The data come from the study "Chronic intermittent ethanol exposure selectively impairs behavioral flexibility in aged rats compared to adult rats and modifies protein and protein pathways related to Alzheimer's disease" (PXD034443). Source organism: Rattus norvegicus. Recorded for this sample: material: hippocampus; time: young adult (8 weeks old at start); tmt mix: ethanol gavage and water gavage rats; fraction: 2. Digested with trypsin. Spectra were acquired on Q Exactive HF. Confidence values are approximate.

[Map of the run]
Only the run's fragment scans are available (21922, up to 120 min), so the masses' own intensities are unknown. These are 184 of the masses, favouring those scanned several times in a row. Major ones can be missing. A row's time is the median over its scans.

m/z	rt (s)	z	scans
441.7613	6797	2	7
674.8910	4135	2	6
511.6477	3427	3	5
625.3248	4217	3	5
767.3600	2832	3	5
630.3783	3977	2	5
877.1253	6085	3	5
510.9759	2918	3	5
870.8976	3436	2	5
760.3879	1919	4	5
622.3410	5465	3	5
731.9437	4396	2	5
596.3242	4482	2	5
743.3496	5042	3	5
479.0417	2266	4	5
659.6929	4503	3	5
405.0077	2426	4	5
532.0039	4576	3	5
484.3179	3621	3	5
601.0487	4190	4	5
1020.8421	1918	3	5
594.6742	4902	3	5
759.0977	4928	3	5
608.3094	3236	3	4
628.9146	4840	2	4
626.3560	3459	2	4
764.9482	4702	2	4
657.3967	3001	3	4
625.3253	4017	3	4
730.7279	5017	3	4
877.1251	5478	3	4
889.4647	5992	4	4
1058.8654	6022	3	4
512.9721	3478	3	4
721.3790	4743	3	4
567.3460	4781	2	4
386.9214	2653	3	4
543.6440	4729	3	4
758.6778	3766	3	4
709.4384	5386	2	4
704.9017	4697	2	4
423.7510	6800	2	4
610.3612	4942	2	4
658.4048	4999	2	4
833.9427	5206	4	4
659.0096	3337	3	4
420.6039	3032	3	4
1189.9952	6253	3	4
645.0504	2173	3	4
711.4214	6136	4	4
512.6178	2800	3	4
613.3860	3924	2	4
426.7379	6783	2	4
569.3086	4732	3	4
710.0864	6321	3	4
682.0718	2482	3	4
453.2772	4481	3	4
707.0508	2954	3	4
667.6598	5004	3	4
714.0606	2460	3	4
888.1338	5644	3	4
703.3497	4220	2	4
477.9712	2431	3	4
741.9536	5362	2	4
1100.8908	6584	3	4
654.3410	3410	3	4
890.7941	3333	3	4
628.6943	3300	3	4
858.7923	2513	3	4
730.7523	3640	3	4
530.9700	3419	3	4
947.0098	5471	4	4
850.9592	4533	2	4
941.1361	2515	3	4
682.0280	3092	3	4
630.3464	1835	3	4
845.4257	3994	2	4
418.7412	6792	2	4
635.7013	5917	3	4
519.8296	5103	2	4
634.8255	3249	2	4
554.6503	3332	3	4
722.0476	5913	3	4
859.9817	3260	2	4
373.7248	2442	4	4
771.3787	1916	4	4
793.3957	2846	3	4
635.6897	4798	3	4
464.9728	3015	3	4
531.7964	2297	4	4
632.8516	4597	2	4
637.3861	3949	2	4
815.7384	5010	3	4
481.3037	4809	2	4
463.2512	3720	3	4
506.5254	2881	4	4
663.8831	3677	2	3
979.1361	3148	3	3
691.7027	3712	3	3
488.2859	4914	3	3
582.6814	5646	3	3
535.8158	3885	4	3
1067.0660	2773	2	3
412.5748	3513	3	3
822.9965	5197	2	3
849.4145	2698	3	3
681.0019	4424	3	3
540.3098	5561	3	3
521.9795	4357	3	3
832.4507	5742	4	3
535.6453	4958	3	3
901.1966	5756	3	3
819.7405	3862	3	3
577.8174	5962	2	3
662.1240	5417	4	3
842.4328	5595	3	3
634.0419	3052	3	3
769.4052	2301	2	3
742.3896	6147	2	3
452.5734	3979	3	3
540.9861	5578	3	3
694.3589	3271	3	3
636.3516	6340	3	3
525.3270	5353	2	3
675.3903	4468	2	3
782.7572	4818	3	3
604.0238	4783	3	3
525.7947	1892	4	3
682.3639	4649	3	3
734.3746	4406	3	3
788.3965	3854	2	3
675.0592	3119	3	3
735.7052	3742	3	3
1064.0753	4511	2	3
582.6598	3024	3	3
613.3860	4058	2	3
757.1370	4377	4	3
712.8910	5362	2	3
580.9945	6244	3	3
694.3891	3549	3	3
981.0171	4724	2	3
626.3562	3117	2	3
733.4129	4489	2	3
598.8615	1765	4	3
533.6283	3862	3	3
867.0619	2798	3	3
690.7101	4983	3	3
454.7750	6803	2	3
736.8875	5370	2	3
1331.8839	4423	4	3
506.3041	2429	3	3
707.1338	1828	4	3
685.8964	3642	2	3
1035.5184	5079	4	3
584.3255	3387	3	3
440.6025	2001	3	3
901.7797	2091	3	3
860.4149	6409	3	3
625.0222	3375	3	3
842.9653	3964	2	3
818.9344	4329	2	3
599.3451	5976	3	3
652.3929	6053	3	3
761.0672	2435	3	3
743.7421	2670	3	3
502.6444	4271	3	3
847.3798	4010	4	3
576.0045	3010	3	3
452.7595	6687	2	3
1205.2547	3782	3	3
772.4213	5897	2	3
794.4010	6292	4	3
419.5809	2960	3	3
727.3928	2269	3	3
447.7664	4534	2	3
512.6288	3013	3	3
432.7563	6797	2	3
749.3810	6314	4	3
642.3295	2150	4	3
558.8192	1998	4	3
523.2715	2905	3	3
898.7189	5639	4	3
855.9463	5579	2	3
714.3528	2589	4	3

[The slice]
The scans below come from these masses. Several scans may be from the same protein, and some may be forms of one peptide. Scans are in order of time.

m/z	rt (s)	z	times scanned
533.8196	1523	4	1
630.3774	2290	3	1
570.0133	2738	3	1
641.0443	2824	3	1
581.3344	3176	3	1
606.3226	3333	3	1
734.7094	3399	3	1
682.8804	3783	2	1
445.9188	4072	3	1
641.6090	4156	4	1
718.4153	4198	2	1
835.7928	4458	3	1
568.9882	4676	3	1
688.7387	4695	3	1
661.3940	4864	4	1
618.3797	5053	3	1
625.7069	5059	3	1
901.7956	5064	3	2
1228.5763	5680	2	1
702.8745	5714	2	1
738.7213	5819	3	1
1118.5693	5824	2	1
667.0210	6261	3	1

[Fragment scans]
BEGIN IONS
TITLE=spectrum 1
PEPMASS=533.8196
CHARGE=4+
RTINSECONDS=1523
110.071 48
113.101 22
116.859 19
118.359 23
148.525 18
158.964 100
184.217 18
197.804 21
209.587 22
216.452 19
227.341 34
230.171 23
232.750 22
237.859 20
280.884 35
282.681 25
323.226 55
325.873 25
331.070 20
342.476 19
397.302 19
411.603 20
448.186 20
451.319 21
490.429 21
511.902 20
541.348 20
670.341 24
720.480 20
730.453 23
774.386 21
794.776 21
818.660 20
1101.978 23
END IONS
Matches: none found

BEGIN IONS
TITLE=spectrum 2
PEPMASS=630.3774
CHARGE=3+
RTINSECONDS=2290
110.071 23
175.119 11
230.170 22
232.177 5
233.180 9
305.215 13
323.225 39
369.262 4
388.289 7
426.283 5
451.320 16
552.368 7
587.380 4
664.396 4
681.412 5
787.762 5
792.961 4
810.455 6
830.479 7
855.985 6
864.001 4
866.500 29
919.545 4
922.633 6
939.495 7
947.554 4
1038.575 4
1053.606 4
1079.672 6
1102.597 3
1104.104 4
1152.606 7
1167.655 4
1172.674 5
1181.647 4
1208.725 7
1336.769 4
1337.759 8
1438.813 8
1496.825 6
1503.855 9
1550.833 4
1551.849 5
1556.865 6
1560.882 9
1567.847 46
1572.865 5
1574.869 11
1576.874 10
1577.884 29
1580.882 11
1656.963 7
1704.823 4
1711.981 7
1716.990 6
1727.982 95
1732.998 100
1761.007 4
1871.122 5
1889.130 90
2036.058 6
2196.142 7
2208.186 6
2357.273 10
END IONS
Matches:
- [+304.2071]-K[+304.2071]NLDEETK[+304.2071] | strong
Ions assigned:
y1 +K[+304.2071]: 451.320
y2 +T: 552.368
y3 +E: 681.412
y4 +E: 810.455
y6 +LD: 1038.575
y7 +N: 1152.606
b1^2+ +[+304.2071]-K[+304.2071]: 369.262
b2^2+ +N: 426.283
b4 +LD: 1079.672
b5 +E: 1208.725
b6 +E: 1337.759
b7 +T: 1438.813
p: 1889.130
tag ion: 305.215

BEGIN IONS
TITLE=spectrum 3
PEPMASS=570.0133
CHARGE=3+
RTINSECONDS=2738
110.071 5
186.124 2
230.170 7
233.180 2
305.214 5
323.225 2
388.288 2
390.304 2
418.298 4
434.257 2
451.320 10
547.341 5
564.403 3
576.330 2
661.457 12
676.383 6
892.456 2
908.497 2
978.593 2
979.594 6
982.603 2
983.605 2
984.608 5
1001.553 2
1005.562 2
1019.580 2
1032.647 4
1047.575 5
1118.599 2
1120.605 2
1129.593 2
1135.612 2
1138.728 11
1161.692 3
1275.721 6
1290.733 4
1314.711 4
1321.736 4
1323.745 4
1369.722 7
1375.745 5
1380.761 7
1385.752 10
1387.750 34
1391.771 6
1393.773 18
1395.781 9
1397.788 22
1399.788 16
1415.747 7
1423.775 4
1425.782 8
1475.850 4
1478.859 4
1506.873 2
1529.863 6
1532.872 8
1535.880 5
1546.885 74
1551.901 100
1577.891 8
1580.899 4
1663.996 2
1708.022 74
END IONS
Matches:
- [+304.2071]-IEETNRPLK[+304.2071] | strong
Ions assigned:
y1 +K[+304.2071]: 451.320
y2 +L: 564.403
y3 +P: 661.457
y6 +TNR: 1032.647
y7 +E: 1161.692
y8 +E: 1290.733
b1 +[+304.2071]-I: 418.298
b2 +E: 547.341
b3 +E: 676.383
b6 +TNR: 1047.575
a1: 390.304
a6: 1019.580
p: 1708.022
tag ion: 305.214

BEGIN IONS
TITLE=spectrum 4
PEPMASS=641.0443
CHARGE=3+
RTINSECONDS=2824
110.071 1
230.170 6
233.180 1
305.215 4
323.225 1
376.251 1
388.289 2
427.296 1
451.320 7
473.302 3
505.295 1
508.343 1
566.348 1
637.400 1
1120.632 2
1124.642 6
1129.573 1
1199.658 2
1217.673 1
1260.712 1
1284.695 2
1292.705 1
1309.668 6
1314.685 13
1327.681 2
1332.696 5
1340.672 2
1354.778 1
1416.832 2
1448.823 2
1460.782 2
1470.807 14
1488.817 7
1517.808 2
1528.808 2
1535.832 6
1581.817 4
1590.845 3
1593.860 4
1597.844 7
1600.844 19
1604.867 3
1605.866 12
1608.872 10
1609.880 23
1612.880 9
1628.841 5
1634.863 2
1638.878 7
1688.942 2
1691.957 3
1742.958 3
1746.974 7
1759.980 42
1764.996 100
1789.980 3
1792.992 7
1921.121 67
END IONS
Matches: no reliable match

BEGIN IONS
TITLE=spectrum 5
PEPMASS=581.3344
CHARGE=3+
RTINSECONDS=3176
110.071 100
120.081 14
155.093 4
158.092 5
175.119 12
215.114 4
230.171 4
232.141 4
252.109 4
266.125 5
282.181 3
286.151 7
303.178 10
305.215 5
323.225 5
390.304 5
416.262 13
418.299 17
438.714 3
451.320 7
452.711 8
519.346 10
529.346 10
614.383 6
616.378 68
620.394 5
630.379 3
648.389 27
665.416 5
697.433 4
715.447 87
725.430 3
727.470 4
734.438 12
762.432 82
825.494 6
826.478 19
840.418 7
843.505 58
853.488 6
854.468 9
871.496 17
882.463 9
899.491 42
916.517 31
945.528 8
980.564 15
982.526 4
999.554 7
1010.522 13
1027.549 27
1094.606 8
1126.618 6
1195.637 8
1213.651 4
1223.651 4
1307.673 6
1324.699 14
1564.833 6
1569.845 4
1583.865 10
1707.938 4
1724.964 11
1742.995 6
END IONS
Matches:
- [+304.2071]-ITENHQVSIIAGR | very strong
Ions assigned:
y1 +R: 175.119
y2 +G: 232.141
y3 +A: 303.178
y4 +I: 416.262
y5 +I: 529.346
y6 +S: 616.378
y7 +V: 715.447
y8 +Q: 843.505
y9 +H: 980.564
y10 +N: 1094.606
y11 +E: 1223.651
y12 +T: 1324.699
b1 +[+304.2071]-I: 418.299
b2 +T: 519.346
b3 +E: 648.389
b4 +N: 762.432
b5 +H: 899.491
b6 +Q: 1027.549
b7 +V: 1126.618
b8 +S: 1213.651
y1-NH3: 158.092
y2-NH3: 215.114
y3-NH3: 286.151
y7-H2O: 697.433
y8-H2O: 825.494
y8-NH3: 826.478
y12-NH3: 1307.673
b3-H2O: 630.379
b5-NH3: 882.463
b6-NH3: 1010.522
b8-H2O: 1195.637
a1: 390.304
a3: 620.394
a4: 734.438
a6: 999.554
p^2+: 871.496
internal-NH: 252.109
internal-HQ: 266.125
Imm-H: 110.071
tag ion: 305.215

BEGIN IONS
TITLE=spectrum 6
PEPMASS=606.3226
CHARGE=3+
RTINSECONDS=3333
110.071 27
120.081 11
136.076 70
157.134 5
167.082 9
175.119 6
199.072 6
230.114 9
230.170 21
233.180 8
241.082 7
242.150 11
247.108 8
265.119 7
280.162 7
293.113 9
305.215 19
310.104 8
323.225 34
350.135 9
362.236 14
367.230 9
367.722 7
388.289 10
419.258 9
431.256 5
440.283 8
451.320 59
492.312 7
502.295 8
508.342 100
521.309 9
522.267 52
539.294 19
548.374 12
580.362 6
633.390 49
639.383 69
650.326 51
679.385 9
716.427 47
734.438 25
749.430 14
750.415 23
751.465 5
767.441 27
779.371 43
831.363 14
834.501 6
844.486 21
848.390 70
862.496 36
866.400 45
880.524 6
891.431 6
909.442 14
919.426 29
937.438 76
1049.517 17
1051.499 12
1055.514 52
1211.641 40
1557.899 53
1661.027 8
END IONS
Matches:
- [+304.2071]-GC[+57.0215]QESALQMGK[+304.2071] | very strong
Ions assigned:
y1 +K[+304.2071]: 451.320
y2 +G: 508.342
y3 +M: 639.383
y4 +Q: 767.441
y5 +L: 880.524
b1 +[+304.2071]-G: 362.236
b2 +C[+57.0215]: 522.267
b3 +Q: 650.326
b4 +E: 779.371
b5 +S: 866.400
b6 +A: 937.438
y4-H2O: 749.430
y4-NH3: 750.415
b5-H2O: 848.390
b6-H2O: 919.426
a6: 909.442
internal-LQ: 242.150
tag ion: 305.215

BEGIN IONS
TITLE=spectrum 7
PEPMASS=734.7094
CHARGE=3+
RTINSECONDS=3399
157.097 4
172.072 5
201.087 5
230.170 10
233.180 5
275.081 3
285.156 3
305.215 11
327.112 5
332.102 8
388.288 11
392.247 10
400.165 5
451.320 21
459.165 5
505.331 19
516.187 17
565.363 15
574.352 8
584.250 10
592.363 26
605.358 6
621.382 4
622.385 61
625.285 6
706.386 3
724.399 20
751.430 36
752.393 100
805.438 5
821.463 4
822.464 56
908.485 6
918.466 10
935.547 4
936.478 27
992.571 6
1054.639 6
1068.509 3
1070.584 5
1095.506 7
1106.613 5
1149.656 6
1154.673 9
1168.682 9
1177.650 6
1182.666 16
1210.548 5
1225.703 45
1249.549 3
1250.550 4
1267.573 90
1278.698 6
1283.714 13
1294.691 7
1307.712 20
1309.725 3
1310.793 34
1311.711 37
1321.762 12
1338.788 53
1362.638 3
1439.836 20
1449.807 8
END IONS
Matches:
- [+304.2071]-SISC[+57.0215]PSC[+57.0215]NGLAEGNK[+304.2071] | very strong
Ions assigned:
y1 +K[+304.2071]: 451.320
y2 +N: 565.363
y3 +G: 622.385
y4 +E: 751.430
y5 +A: 822.464
y6 +L: 935.547
y7 +G: 992.571
y8 +N: 1106.613
b1 +[+304.2071]-S: 392.247
b2 +I: 505.331
b3 +S: 592.363
b4 +C[+57.0215]: 752.393
b6 +PS: 936.478
b8 +C[+57.0215]N: 1210.548
b9 +G: 1267.573
y3-NH3: 605.358
y5-NH3: 805.438
b3-H2O: 574.352
b6-H2O: 918.466
b9-NH3: 1250.550
b10-H2O: 1362.638
a4: 724.399
a6: 908.485
internal-NG: 172.072
internal-AE: 201.087
internal-C[+57.0215]N: 275.081
internal-NGL: 285.156
internal-C[+57.0215]NG: 332.102
internal-PSC[+57.0215]N: 459.165
internal-PSC[+57.0215]NG: 516.187
tag ion: 305.215

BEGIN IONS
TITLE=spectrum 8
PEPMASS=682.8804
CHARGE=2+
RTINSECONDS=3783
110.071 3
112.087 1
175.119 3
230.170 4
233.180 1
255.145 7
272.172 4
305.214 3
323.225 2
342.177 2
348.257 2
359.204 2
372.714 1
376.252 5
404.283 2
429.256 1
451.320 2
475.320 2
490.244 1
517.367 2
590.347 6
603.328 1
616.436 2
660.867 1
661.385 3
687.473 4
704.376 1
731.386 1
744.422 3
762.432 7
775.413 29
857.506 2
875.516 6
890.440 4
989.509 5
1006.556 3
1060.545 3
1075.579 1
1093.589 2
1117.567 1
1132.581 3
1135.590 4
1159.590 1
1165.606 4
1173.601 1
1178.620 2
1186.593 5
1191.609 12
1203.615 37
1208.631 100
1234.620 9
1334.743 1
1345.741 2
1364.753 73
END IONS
Matches:
- [+304.2071]-AVDATLMSPR | very strong
Ions assigned:
y1 +R: 175.119
y2 +P: 272.172
y3 +S: 359.204
y4 +M: 490.244
y5 +L: 603.328
y6 +T: 704.376
y7 +A: 775.413
y8 +D: 890.440
y9 +V: 989.509
b1 +[+304.2071]-A: 376.252
b2 +V: 475.320
b3 +D: 590.347
b4 +A: 661.385
b5 +T: 762.432
b6 +L: 875.516
b7 +M: 1006.556
b8 +S: 1093.589
y2-NH3: 255.145
y3-NH3: 342.177
b5-H2O: 744.422
b6-H2O: 857.506
b8-H2O: 1075.579
a1: 348.257
p: 1364.753
Imm-R-NH3: 112.087
tag ion: 305.214

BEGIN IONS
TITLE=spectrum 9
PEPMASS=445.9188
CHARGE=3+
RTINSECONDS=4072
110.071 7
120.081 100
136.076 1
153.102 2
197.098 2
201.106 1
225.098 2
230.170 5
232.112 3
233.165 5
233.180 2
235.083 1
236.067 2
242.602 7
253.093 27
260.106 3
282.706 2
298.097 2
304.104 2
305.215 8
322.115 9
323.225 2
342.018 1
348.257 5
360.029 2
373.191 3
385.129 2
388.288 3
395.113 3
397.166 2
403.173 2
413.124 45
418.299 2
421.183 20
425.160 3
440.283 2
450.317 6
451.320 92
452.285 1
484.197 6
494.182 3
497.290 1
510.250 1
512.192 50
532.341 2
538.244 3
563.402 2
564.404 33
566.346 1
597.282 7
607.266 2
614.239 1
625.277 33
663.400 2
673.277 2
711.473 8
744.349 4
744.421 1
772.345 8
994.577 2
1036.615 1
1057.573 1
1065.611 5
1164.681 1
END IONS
Matches:
- DHC[+57.0215]VLFLK[+304.2071] | very strong
Ions assigned:
y1 +K[+304.2071]: 451.320
y2 +L: 564.404
y2^2+: 282.706
y3 +F: 711.473
b2 +DH: 253.093
b3 +C[+57.0215]: 413.124
b4 +V: 512.192
b5 +L: 625.277
b6 +F: 772.345
b2-H2O: 235.083
b3-H2O: 395.113
b4-H2O: 494.182
b5-H2O: 607.266
a2: 225.098
a3: 385.129
a4: 484.197
a5: 597.282
a6: 744.349
internal-C[+57.0215]V-CO: 232.112
internal-C[+57.0215]V: 260.106
internal-HC[+57.0215]: 298.097
internal-C[+57.0215]VL: 373.191
internal-HC[+57.0215]V: 397.166
internal-HC[+57.0215]VL: 510.250
Imm-H: 110.071
Imm-F: 120.081
tag ion: 305.215

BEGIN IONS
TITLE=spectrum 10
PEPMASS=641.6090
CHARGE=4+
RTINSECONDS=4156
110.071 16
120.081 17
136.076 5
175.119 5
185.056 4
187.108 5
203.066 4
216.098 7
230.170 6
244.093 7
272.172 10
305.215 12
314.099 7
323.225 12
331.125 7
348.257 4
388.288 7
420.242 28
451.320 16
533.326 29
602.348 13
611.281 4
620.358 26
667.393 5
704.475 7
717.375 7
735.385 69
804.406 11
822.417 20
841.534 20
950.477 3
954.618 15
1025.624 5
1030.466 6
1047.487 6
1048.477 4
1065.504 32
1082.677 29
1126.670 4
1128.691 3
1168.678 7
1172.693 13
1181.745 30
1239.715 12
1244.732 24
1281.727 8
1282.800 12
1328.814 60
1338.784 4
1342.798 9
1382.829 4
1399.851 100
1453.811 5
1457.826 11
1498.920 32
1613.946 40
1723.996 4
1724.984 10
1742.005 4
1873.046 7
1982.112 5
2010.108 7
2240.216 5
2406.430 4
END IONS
Matches:
- [+304.2071]-DLSDSQDVAFVQLHK[+304.2071]PR | very strong
Ions assigned:
y1 +R: 175.119
y2 +P: 272.172
y3 +K[+304.2071]: 704.475
y4 +H: 841.534
y5 +L: 954.618
y6 +Q: 1082.677
y7 +V: 1181.745
y8 +F: 1328.814
y9 +A: 1399.851
y10 +V: 1498.920
y11 +D: 1613.946
y12 +Q: 1742.005
b1 +[+304.2071]-D: 420.242
b2 +L: 533.326
b3 +S: 620.358
b4 +D: 735.385
b5 +S: 822.417
b6 +Q: 950.477
b7 +D: 1065.504
y9-NH3: 1382.829
y12-H2O: 1723.996
y12-NH3: 1724.984
b3-H2O: 602.348
b4-H2O: 717.375
b5-H2O: 804.406
b7-H2O: 1047.487
b7-NH3: 1048.477
internal-SD-H2O: 185.056
internal-SD: 203.066
internal-SQ: 216.098
internal-QD: 244.093
internal-DSQ: 331.125
Imm-H: 110.071
Imm-F: 120.081
tag ion: 305.215

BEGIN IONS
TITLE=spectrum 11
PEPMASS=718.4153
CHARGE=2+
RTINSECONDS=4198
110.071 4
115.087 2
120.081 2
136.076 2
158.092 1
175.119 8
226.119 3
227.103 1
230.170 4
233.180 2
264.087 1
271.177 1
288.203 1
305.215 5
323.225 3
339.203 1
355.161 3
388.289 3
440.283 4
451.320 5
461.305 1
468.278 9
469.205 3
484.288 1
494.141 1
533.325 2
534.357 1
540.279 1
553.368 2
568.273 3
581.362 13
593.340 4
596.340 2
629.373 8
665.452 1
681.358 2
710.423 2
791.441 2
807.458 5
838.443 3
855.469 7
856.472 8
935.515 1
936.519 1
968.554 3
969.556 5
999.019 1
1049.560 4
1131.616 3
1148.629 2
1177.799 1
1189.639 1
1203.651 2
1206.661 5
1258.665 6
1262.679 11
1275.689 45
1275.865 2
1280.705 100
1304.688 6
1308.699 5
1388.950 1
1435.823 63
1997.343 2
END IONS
Matches:
- [+304.2071]-YLPEQNVLR | very strong
Ions assigned:
y1 +R: 175.119
y2 +L: 288.203
y5 +QNV: 629.373
y7 +PE: 855.469
y8 +L: 968.554
b1 +[+304.2071]-Y: 468.278
b2 +L: 581.362
b4 +PE: 807.458
b5 +Q: 935.515
b6 +N: 1049.560
b7 +V: 1148.629
y1-NH3: 158.092
y2-NH3: 271.177
y4-NH3: 484.288
y7-NH3: 838.443
a1: 440.283
a2: 553.368
p: 1435.823
Imm-Y: 136.076
tag ion: 305.215
b5 M+1: 936.519

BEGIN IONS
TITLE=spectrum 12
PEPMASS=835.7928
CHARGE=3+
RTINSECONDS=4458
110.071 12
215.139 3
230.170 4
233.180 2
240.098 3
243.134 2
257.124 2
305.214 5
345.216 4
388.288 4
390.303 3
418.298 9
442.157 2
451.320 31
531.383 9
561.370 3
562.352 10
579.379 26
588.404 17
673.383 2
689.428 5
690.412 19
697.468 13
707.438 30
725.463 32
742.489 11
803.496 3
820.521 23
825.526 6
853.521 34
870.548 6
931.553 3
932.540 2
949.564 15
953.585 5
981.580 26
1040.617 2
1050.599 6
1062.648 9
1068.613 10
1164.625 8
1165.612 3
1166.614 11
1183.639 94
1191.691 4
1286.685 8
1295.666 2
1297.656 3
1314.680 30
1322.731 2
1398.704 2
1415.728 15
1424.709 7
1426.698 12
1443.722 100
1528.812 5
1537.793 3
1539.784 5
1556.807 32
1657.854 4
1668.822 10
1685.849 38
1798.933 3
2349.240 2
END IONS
Matches:
- [+304.2071]-LLGHQQSDMELEIQQK[+304.2071] | very strong
Ions assigned:
y1 +K[+304.2071]: 451.320
y2 +Q: 579.379
y3 +Q: 707.438
y4 +I: 820.521
y5 +E: 949.564
y6 +L: 1062.648
y7 +E: 1191.691
y8 +M: 1322.731
b1 +[+304.2071]-L: 418.298
b2 +L: 531.383
b3 +G: 588.404
b4 +H: 725.463
b5 +Q: 853.521
b6 +Q: 981.580
b7 +S: 1068.613
b8 +D: 1183.639
b9 +M: 1314.680
b10 +E: 1443.722
b11 +L: 1556.807
b12 +E: 1685.849
b13 +I: 1798.933
y2-H2O: 561.370
y2-NH3: 562.352
y3-H2O: 689.428
y3-NH3: 690.412
y4-NH3: 803.496
y5-H2O: 931.553
y5-NH3: 932.540
b7-H2O: 1050.599
b8-NH3: 1166.614
b9-NH3: 1297.656
b10-NH3: 1426.698
b11-NH3: 1539.784
b12-NH3: 1668.822
a1: 390.303
a4: 697.468
a5: 825.526
a6: 953.585
a7: 1040.617
a9: 1286.685
a10: 1415.728
a11: 1528.812
a12: 1657.854
internal-EL-CO: 215.139
internal-EL: 243.134
internal-QQ: 257.124
Imm-H: 110.071
tag ion: 305.214

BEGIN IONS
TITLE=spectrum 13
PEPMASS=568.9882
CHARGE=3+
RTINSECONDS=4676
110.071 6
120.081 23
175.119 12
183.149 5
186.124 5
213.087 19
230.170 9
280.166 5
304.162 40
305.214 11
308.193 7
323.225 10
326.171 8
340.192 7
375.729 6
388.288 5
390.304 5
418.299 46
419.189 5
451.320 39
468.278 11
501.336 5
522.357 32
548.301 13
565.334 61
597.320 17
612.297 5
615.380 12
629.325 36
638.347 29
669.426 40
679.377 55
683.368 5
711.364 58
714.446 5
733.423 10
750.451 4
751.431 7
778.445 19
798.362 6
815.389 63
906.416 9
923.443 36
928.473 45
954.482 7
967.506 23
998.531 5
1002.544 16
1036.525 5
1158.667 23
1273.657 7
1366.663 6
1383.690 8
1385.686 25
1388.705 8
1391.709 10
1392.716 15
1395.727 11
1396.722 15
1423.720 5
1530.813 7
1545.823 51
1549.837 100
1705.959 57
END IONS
Matches:
- [+304.2071]-YENPDLFAK[+304.2071] | strong
Ions assigned:
y1 +K[+304.2071]: 451.320
y2 +A: 522.357
y3 +F: 669.426
b1 +[+304.2071]-Y: 468.278
b2 +E: 597.320
b3 +N: 711.364
b5 +PD: 923.443
b6 +L: 1036.525
b5-NH3: 906.416
a3: 683.368
internal-PDL: 326.171
Imm-F: 120.081
tag ion: 305.214
Probably co-isolated: [+304.2071]-IM[+15.9949]NVIGEPIDER (3+, m/z 569.31): y1 175.119, y2 304.162, y3 419.189, b2 565.334, y5 629.325, b3 679.377, b4 778.445, y7 815.389, y8 928.473

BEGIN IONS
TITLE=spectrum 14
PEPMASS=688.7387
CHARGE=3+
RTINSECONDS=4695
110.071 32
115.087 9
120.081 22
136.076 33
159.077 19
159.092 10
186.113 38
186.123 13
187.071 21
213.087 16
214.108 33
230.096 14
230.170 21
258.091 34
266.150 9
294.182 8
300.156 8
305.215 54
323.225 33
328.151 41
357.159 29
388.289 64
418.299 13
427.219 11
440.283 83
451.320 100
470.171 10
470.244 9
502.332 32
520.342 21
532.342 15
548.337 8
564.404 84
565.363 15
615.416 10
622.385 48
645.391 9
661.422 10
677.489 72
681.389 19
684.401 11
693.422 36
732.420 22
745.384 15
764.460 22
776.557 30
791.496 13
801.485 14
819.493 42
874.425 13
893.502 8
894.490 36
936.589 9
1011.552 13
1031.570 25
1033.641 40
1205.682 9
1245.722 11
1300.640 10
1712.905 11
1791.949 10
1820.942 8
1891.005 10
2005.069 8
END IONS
Matches:
- DALSK[+304.2071]PDPC[+57.0215]VILK[+304.2071] | very strong
Ions assigned:
y1 +K[+304.2071]: 451.320
y2 +L: 564.404
y3 +I: 677.489
y4 +V: 776.557
y5 +C[+57.0215]: 936.589
y6 +P: 1033.641
y8 +PD: 1245.722
b2 +DA: 187.071
b3 +L: 300.156
b5 +SK[+304.2071]: 819.493
b7 +PD: 1031.570
b5-H2O: 801.485
a2: 159.077
a5: 791.496
internal-PC[+57.0215]V: 357.159
internal-PDPC[+57.0215]: 470.171
internal-PC[+57.0215]VI: 470.244
internal-K[+304.2071]PD: 645.391
internal-SK[+304.2071]PD: 732.420
tag ion: 305.215

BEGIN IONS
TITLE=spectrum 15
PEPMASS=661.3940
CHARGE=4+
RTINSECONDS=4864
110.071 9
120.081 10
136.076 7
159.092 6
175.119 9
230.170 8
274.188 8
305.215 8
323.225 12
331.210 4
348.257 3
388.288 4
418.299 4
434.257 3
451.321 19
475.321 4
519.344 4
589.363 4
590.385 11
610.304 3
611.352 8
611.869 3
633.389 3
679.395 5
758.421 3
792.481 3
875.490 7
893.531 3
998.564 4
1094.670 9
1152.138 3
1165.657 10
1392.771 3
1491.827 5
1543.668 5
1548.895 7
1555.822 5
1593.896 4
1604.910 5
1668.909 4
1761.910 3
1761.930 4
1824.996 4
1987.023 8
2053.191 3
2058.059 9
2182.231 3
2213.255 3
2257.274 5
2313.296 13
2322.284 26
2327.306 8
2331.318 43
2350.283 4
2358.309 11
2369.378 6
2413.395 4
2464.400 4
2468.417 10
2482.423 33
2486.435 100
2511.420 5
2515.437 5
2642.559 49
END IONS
Matches:
- [+304.2071]-ELK[+304.2071]DQIEELK[+304.2071]TEVR | strong
Ions assigned:
y1 +R: 175.119
y2 +V: 274.188
y10: 1548.895
b1 +[+304.2071]-E: 434.257
b4 +LK[+304.2071]D: 1094.670
b5^2+ +Q: 611.869
b8 +IEE: 1593.896
b12: 2369.378
a2: 519.344
p: 2642.559
tag ion: 305.215

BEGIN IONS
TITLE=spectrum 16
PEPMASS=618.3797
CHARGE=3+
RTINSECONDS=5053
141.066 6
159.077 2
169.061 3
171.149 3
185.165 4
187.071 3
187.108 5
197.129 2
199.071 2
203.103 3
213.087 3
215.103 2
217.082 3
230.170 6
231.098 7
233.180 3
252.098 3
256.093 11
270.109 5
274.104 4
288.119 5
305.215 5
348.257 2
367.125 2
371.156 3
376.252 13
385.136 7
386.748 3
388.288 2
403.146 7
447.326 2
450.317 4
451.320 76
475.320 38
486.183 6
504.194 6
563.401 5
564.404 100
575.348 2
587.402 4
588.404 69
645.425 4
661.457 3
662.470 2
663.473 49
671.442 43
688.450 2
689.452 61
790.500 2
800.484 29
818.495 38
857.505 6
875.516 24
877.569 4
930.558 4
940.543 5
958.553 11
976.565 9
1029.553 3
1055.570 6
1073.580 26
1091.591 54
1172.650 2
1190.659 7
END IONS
Matches:
- [+304.2071]-AVLTEGTDVVIK[+304.2071] | very strong
Ions assigned:
y1 +K[+304.2071]: 451.320
y2 +I: 564.404
y3 +V: 663.473
y5 +DV: 877.569
b1 +[+304.2071]-A: 376.252
b2 +V: 475.320
b3 +L: 588.404
b4 +T: 689.452
b5 +E: 818.495
b6 +G: 875.516
b7 +T: 976.565
b8 +D: 1091.591
b9 +V: 1190.659
b4-H2O: 671.442
b5-H2O: 800.484
b6-H2O: 857.505
b7-H2O: 958.553
b8-H2O: 1073.580
b9-H2O: 1172.650
a1: 348.257
a2: 447.326
a4: 661.457
a5: 790.500
internal-GT-H2O: 141.066
internal-GT: 159.077
internal-EG-H2O: 169.061
internal-EG: 187.071
internal-DV-CO: 187.108
internal-TD-H2O: 199.071
internal-TE-CO: 203.103
internal-TE-H2O: 213.087
internal-DV: 215.103
internal-TD: 217.082
internal-TE: 231.098
internal-GTD-H2O: 256.093
internal-TEG-H2O: 270.109
internal-GTD: 274.104
internal-TEG: 288.119
internal-EGTD: 403.146
tag ion: 305.215

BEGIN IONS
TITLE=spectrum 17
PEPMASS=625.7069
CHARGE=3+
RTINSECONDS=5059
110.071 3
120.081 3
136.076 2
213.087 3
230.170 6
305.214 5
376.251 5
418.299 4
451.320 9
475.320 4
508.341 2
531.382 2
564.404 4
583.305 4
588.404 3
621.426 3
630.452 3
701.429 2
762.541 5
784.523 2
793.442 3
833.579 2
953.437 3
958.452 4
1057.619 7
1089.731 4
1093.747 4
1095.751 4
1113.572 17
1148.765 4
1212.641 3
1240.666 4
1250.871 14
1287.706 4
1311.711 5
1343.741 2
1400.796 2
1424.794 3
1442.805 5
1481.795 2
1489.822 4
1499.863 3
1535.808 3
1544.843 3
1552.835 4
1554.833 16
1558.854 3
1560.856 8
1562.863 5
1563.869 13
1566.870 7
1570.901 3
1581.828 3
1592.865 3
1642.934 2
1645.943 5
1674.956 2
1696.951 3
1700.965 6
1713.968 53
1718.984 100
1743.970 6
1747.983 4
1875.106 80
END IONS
Matches:
- [+304.2071]-AVLTEGTDVVIK[+304.2071] and a sodium ion in place of a proton (+21.982 Da), position not fixed by the fragments | weak
Ions assigned:
y1 +K[+304.2071]: 451.320
y2 +I: 564.404
y4 +VV: 762.541
y7 +GTD[+21.9819]: 1057.619
y9 +TE: 1287.706
y10 +L: 1400.796
y11 +V: 1499.863
b1 +[+304.2071]-A: 376.251
b2 +V: 475.320
b3 +L: 588.404
b8: 1113.572
b9 +V: 1212.641
b10 +V: 1311.711
b11 +I: 1424.794
p: 1875.106
tag ion: 305.214

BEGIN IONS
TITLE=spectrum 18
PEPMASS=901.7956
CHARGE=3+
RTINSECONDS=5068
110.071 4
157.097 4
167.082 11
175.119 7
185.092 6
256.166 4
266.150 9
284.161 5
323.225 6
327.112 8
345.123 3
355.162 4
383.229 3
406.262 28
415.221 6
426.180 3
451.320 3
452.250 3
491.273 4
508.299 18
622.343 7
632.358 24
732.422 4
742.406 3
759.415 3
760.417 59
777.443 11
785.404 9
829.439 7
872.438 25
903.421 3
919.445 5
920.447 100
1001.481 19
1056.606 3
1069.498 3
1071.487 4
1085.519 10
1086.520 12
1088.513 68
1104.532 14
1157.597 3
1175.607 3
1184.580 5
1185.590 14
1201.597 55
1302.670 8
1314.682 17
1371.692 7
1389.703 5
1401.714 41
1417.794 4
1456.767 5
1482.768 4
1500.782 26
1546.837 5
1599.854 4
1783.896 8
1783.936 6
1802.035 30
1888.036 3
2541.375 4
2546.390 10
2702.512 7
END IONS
Matches:
- [+304.2071]-TPEQC[+57.0215]PSVVSLLSESYNPHVR | very strong
Ions assigned:
y1 +R: 175.119
y4 +PHV: 508.299
y5 +N: 622.343
y6 +Y: 785.404
y7 +S: 872.438
y8 +E: 1001.481
y9 +S: 1088.513
y10 +L: 1201.597
y11 +L: 1314.682
y12 +S: 1401.714
y13 +V: 1500.782
y14 +V: 1599.854
y16 +PS: 1783.936
b1 +[+304.2071]-T: 406.262
b3 +PE: 632.358
b4 +Q: 760.417
b5 +C[+57.0215]: 920.447
b7 +PS: 1104.532
b9 +VV: 1302.670
b10 +S: 1389.703
y4-NH3: 491.273
y9-NH3: 1071.487
y10-NH3: 1184.580
y13-H2O: 1482.768
b4-H2O: 742.406
b5-NH3: 903.421
b7-H2O: 1086.520
b8-H2O: 1185.590
b10-H2O: 1371.692
a4: 732.422
internal-PS-CO: 157.097
internal-PS-H2O: 167.082
internal-PS: 185.092
internal-PSV-H2O: 266.150
internal-PSV: 284.161
internal-C[+57.0215]PS-H2O: 327.112
internal-C[+57.0215]PS: 345.123
internal-PEQ: 355.162
internal-PSVV: 383.229
Imm-H: 110.071

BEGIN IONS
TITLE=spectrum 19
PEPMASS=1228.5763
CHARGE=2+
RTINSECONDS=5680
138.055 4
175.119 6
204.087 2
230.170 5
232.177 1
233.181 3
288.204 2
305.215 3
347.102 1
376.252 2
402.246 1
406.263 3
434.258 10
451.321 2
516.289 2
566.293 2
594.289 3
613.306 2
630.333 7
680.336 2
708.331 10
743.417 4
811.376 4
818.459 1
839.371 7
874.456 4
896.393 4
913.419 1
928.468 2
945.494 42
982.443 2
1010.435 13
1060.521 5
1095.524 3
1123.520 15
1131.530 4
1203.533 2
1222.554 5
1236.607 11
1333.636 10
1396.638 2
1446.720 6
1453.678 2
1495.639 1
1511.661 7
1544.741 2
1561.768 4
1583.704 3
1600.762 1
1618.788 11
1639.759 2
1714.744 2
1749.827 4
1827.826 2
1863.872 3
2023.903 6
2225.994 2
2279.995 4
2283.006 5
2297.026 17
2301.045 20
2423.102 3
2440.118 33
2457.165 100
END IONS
Matches:
- [+304.2071]-EC[+57.0215]NMGNLIC[+57.0215]DAMINNNLR | very strong
Ions assigned:
y1 +R: 175.119
y2 +L: 288.204
y3 +N: 402.246
y4 +N: 516.289
y5 +N: 630.333
y6 +I: 743.417
y7 +M: 874.456
y8 +A: 945.494
y9 +D: 1060.521
y11 +IC[+57.0215]: 1333.636
y12 +L: 1446.720
b1 +[+304.2071]-E: 434.258
b2 +C[+57.0215]: 594.289
b3 +N: 708.331
b4 +M: 839.371
b5 +G: 896.393
b6 +N: 1010.435
b7 +L: 1123.520
b8 +I: 1236.607
b9 +C[+57.0215]: 1396.638
b10 +D: 1511.661
y5-NH3: 613.306
y8-NH3: 928.468
y10-NH3: 1203.533
y14-NH3: 1600.762
a1: 406.263
a2: 566.293
a3: 680.336
a4: 811.376
a6: 982.443
a7: 1095.524
internal-C[+57.0215]DA: 347.102
tag ion: 305.215

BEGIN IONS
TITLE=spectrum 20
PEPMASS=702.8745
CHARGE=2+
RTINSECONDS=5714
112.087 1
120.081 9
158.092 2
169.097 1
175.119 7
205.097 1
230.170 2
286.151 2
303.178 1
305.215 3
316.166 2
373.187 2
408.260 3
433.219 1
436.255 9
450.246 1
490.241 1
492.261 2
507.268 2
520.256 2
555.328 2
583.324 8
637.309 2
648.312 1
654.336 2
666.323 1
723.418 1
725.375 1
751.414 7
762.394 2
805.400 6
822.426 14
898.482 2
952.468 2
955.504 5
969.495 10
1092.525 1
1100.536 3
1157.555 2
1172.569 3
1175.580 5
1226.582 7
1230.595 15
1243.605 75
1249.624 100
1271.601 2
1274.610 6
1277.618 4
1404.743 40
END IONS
Matches:
- [+304.2071]-MFPAFGFGAR | very strong
Ions assigned:
y1 +R: 175.119
y3 +GA: 303.178
y4 +F: 450.246
y5 +G: 507.268
y6 +F: 654.336
y7 +A: 725.375
y8 +P: 822.426
y9 +F: 969.495
b1 +[+304.2071]-M: 436.255
b2 +F: 583.324
b4 +PA: 751.414
b5 +F: 898.482
b6 +G: 955.504
y1-NH3: 158.092
y3-NH3: 286.151
y4-NH3: 433.219
y5-NH3: 490.241
y6-NH3: 637.309
y8-NH3: 805.400
y9-NH3: 952.468
a1: 408.260
a2: 555.328
a4: 723.418
p: 1404.743
internal-FPA: 316.166
internal-PAFG: 373.187
internal-PAFGF: 520.256
Imm-R-NH3: 112.087
Imm-F: 120.081
tag ion: 305.215

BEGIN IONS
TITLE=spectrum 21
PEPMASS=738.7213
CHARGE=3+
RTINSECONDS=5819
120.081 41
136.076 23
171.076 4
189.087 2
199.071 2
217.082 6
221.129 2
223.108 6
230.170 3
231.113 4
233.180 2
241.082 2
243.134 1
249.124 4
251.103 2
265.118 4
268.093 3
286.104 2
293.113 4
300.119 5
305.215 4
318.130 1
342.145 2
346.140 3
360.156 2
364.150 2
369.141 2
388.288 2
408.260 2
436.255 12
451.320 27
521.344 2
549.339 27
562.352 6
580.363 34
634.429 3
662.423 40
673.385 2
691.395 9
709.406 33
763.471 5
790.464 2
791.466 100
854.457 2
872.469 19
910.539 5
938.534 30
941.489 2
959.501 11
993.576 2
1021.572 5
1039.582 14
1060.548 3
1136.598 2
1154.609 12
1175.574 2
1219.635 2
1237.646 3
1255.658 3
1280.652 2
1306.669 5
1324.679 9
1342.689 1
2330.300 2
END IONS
Matches:
- [+304.2071]-MLLEFTDTSYEEK[+304.2071] | very strong
Ions assigned:
y1 +K[+304.2071]: 451.320
y2 +E: 580.363
y3 +E: 709.406
y4 +Y: 872.469
y5 +S: 959.501
y6 +T: 1060.548
y7 +D: 1175.574
b1 +[+304.2071]-M: 436.255
b2 +L: 549.339
b3 +L: 662.423
b4 +E: 791.466
b5 +F: 938.534
b6 +T: 1039.582
b7 +D: 1154.609
b8 +T: 1255.658
b9 +S: 1342.689
y2-H2O: 562.352
y3-H2O: 691.395
y4-H2O: 854.457
y5-H2O: 941.489
b6-H2O: 1021.572
b7-H2O: 1136.598
b8-H2O: 1237.646
b9-H2O: 1324.679
a1: 408.260
a2: 521.344
a3: 634.429
a4: 763.471
a5: 910.539
internal-TS-H2O: 171.076
internal-TS: 189.087
internal-TD-H2O: 199.071
internal-TD: 217.082
internal-FT-CO: 221.129
internal-SY-CO: 223.108
internal-FT-H2O: 231.113
internal-LE: 243.134
internal-FT: 249.124
internal-SY: 251.103
internal-YE-CO: 265.118
internal-YE: 293.113
internal-TDT-H2O: 300.119
internal-TDT: 318.130
internal-FTD-H2O: 346.140
internal-FTD: 364.150
Imm-F: 120.081
Imm-Y: 136.076
tag ion: 305.215

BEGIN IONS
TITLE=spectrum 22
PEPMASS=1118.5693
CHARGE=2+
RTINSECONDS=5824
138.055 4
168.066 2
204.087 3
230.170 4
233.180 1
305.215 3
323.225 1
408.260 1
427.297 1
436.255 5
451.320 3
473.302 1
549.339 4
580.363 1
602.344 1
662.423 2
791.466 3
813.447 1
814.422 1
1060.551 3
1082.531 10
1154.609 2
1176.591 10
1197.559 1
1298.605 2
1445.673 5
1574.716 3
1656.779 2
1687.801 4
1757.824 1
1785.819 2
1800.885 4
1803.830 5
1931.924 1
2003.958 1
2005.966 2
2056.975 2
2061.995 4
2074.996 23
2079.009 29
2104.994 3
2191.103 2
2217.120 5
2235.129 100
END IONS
Relative to scan 21, the neutral mass is about 21.98 Da heavier. The peaks in common include that scan's b1, b2, b3, b4, y1, y2 and y6. Moved by the same mass: scan 21's b7 to 1176.591, y7 to 1197.559.
Matches:
- [+304.2071]-MLLEFTDTSYEEK[+304.2071] with a sodium ion in place of a proton (+21.982 Da); the site is not settled | strong
Ions assigned:
y1 +K[+304.2071]: 451.320
y2 +E: 580.363
y6: 1060.551
y7 +D[+21.9819]: 1197.559
y8 +T: 1298.605
y9 +F: 1445.673
y10 +E: 1574.716
y11 +L: 1687.801
y12 +L: 1800.885
b1 +[+304.2071]-M: 436.255
b2 +L: 549.339
b3 +L: 662.423
b4 +E: 791.466
b7 +FTD[+21.9819]: 1176.591
b11: 1656.779
b12 +E: 1785.819
a1: 408.260
a12: 1757.824
tag ion: 305.215

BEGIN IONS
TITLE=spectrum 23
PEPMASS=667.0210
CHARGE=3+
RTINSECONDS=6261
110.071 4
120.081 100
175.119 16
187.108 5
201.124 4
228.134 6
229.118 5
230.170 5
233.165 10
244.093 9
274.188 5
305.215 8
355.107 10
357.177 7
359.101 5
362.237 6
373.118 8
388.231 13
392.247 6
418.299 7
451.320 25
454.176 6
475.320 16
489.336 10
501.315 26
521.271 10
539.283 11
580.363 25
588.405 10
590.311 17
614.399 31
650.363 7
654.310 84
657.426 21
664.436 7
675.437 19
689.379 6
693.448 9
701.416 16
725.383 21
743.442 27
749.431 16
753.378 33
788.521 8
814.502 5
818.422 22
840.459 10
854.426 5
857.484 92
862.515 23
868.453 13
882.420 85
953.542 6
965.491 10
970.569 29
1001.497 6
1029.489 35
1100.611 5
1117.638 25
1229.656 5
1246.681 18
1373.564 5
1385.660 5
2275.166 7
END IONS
Matches:
- [+304.2071]-SM[+15.9949]DVEFINEILNVR | very strong
Ions assigned:
y1 +R: 175.119
y2 +V: 274.188
y3 +N: 388.231
y4 +L: 501.315
y5 +I: 614.399
y6 +E: 743.442
y7 +N: 857.484
y8 +I: 970.569
y9 +F: 1117.638
y10 +E: 1246.681
b1 +[+304.2071]-S: 392.247
b2 +M[+15.9949]: 539.283
b3 +D: 654.310
b4 +V: 753.378
b5 +E: 882.420
b6 +F: 1029.489
b9 +INE: 1385.660
y7-NH3: 840.459
y8-NH3: 953.542
y9-NH3: 1100.611
y10-NH3: 1229.656
b2-H2O: 521.271
b3-CH4SO: 590.311
b4-CH4SO: 689.379
b5-CH4SO: 818.422
b6-CH4SO: 965.491
a4: 725.383
a5: 854.426
a6: 1001.497
internal-VE-CO: 201.124
internal-IN: 228.134
internal-VE: 229.118
internal-NE: 244.093
internal-INE: 357.177
Imm-F: 120.081
tag ion: 305.215

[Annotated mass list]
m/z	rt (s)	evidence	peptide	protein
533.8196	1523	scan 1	unknown	-
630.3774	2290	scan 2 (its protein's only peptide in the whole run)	[+304.2071]-K[+304.2071]NLDEETK[+304.2071]	Cep164 (rests on one peptide)
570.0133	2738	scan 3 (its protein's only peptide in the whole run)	[+304.2071]-IEETNRPLK[+304.2071]	Tnik (rests on one peptide)
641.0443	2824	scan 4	unknown	-
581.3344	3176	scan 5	[+304.2071]-ITENHQVSIIAGR	Tenm2
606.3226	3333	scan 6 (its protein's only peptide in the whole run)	[+304.2071]-GC[+57.0215]QESALQMGK[+304.2071]	Fmn1 (rests on one peptide)
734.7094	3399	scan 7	[+304.2071]-SISC[+57.0215]PSC[+57.0215]NGLAEGNK[+304.2071]	Tenm2
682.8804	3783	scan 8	[+304.2071]-AVDATLMSPR	Tenm2
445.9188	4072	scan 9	DHC[+57.0215]VLFLK[+304.2071]	Prepl
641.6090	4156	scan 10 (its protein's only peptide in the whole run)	[+304.2071]-DLSDSQDVAFVQLHK[+304.2071]PR	Camsap1 (rests on one peptide)
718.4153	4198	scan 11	[+304.2071]-YLPEQNVLR	Diaph2
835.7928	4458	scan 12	[+304.2071]-LLGHQQSDMELEIQQK[+304.2071]	Iars2
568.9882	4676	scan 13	[+304.2071]-YENPDLFAK[+304.2071]	Diaph2
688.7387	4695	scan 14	DALSK[+304.2071]PDPC[+57.0215]VILK[+304.2071]	Cpne4
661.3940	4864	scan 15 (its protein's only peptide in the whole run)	[+304.2071]-ELK[+304.2071]DQIEELK[+304.2071]TEVR	Evi5l (rests on one peptide)
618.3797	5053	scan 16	[+304.2071]-AVLTEGTDVVIK[+304.2071]	Iars2
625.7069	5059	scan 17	[+304.2071]-AVLTEGTDVVIK[+304.2071] with a sodium ion in place of a proton (+21.982 Da) (unlocalised) (only a guess)	Iars2, if the peptide is right
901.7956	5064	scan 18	[+304.2071]-TPEQC[+57.0215]PSVVSLLSESYNPHVR	Psmd1
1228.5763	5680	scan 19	[+304.2071]-EC[+57.0215]NMGNLIC[+57.0215]DAMINNNLR	Nt5e
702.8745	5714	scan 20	[+304.2071]-MFPAFGFGAR	Cpne4
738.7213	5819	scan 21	[+304.2071]-MLLEFTDTSYEEK[+304.2071]	Gstm5
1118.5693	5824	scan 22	[+304.2071]-MLLEFTDTSYEEK[+304.2071] and a sodium ion in place of a proton (+21.982 Da), position not fixed by the fragments	Gstm5
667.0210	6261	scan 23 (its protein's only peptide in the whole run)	[+304.2071]-SM[+15.9949]DVEFINEILNVR	Uncharacterized protein C6orf136 homolog (Q6MG12) (rests on one peptide)

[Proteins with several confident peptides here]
- Scans 5, 7 and 8: 3 peptides of Teneurin-2 (Tenm2, Q9R1K2). These scans cover residues 1222-1236, 1350-1359 and 1440-1452 of its 2774 residues.
- Scans 11 and 13: 2 peptides of Diaphanous-related formin 2 (Diaph2, A0A8I5ZUN2). These scans cover residues 665-673 and 754-762 of its 1101 residues.
- Scans 12 and 16: 2 peptides of Isoleucine--tRNA ligase, mitochondrial (Iars2, A0A0G2K261). These scans cover residues 75-90 and 434-445 of its 986 residues. Scan 17 may belong here too.
- Scans 14 and 20: 2 peptides of Copine 4 (Cpne4, A0ABK0LVU1). These scans cover residues 57-69 and 375-384 of its 575 residues.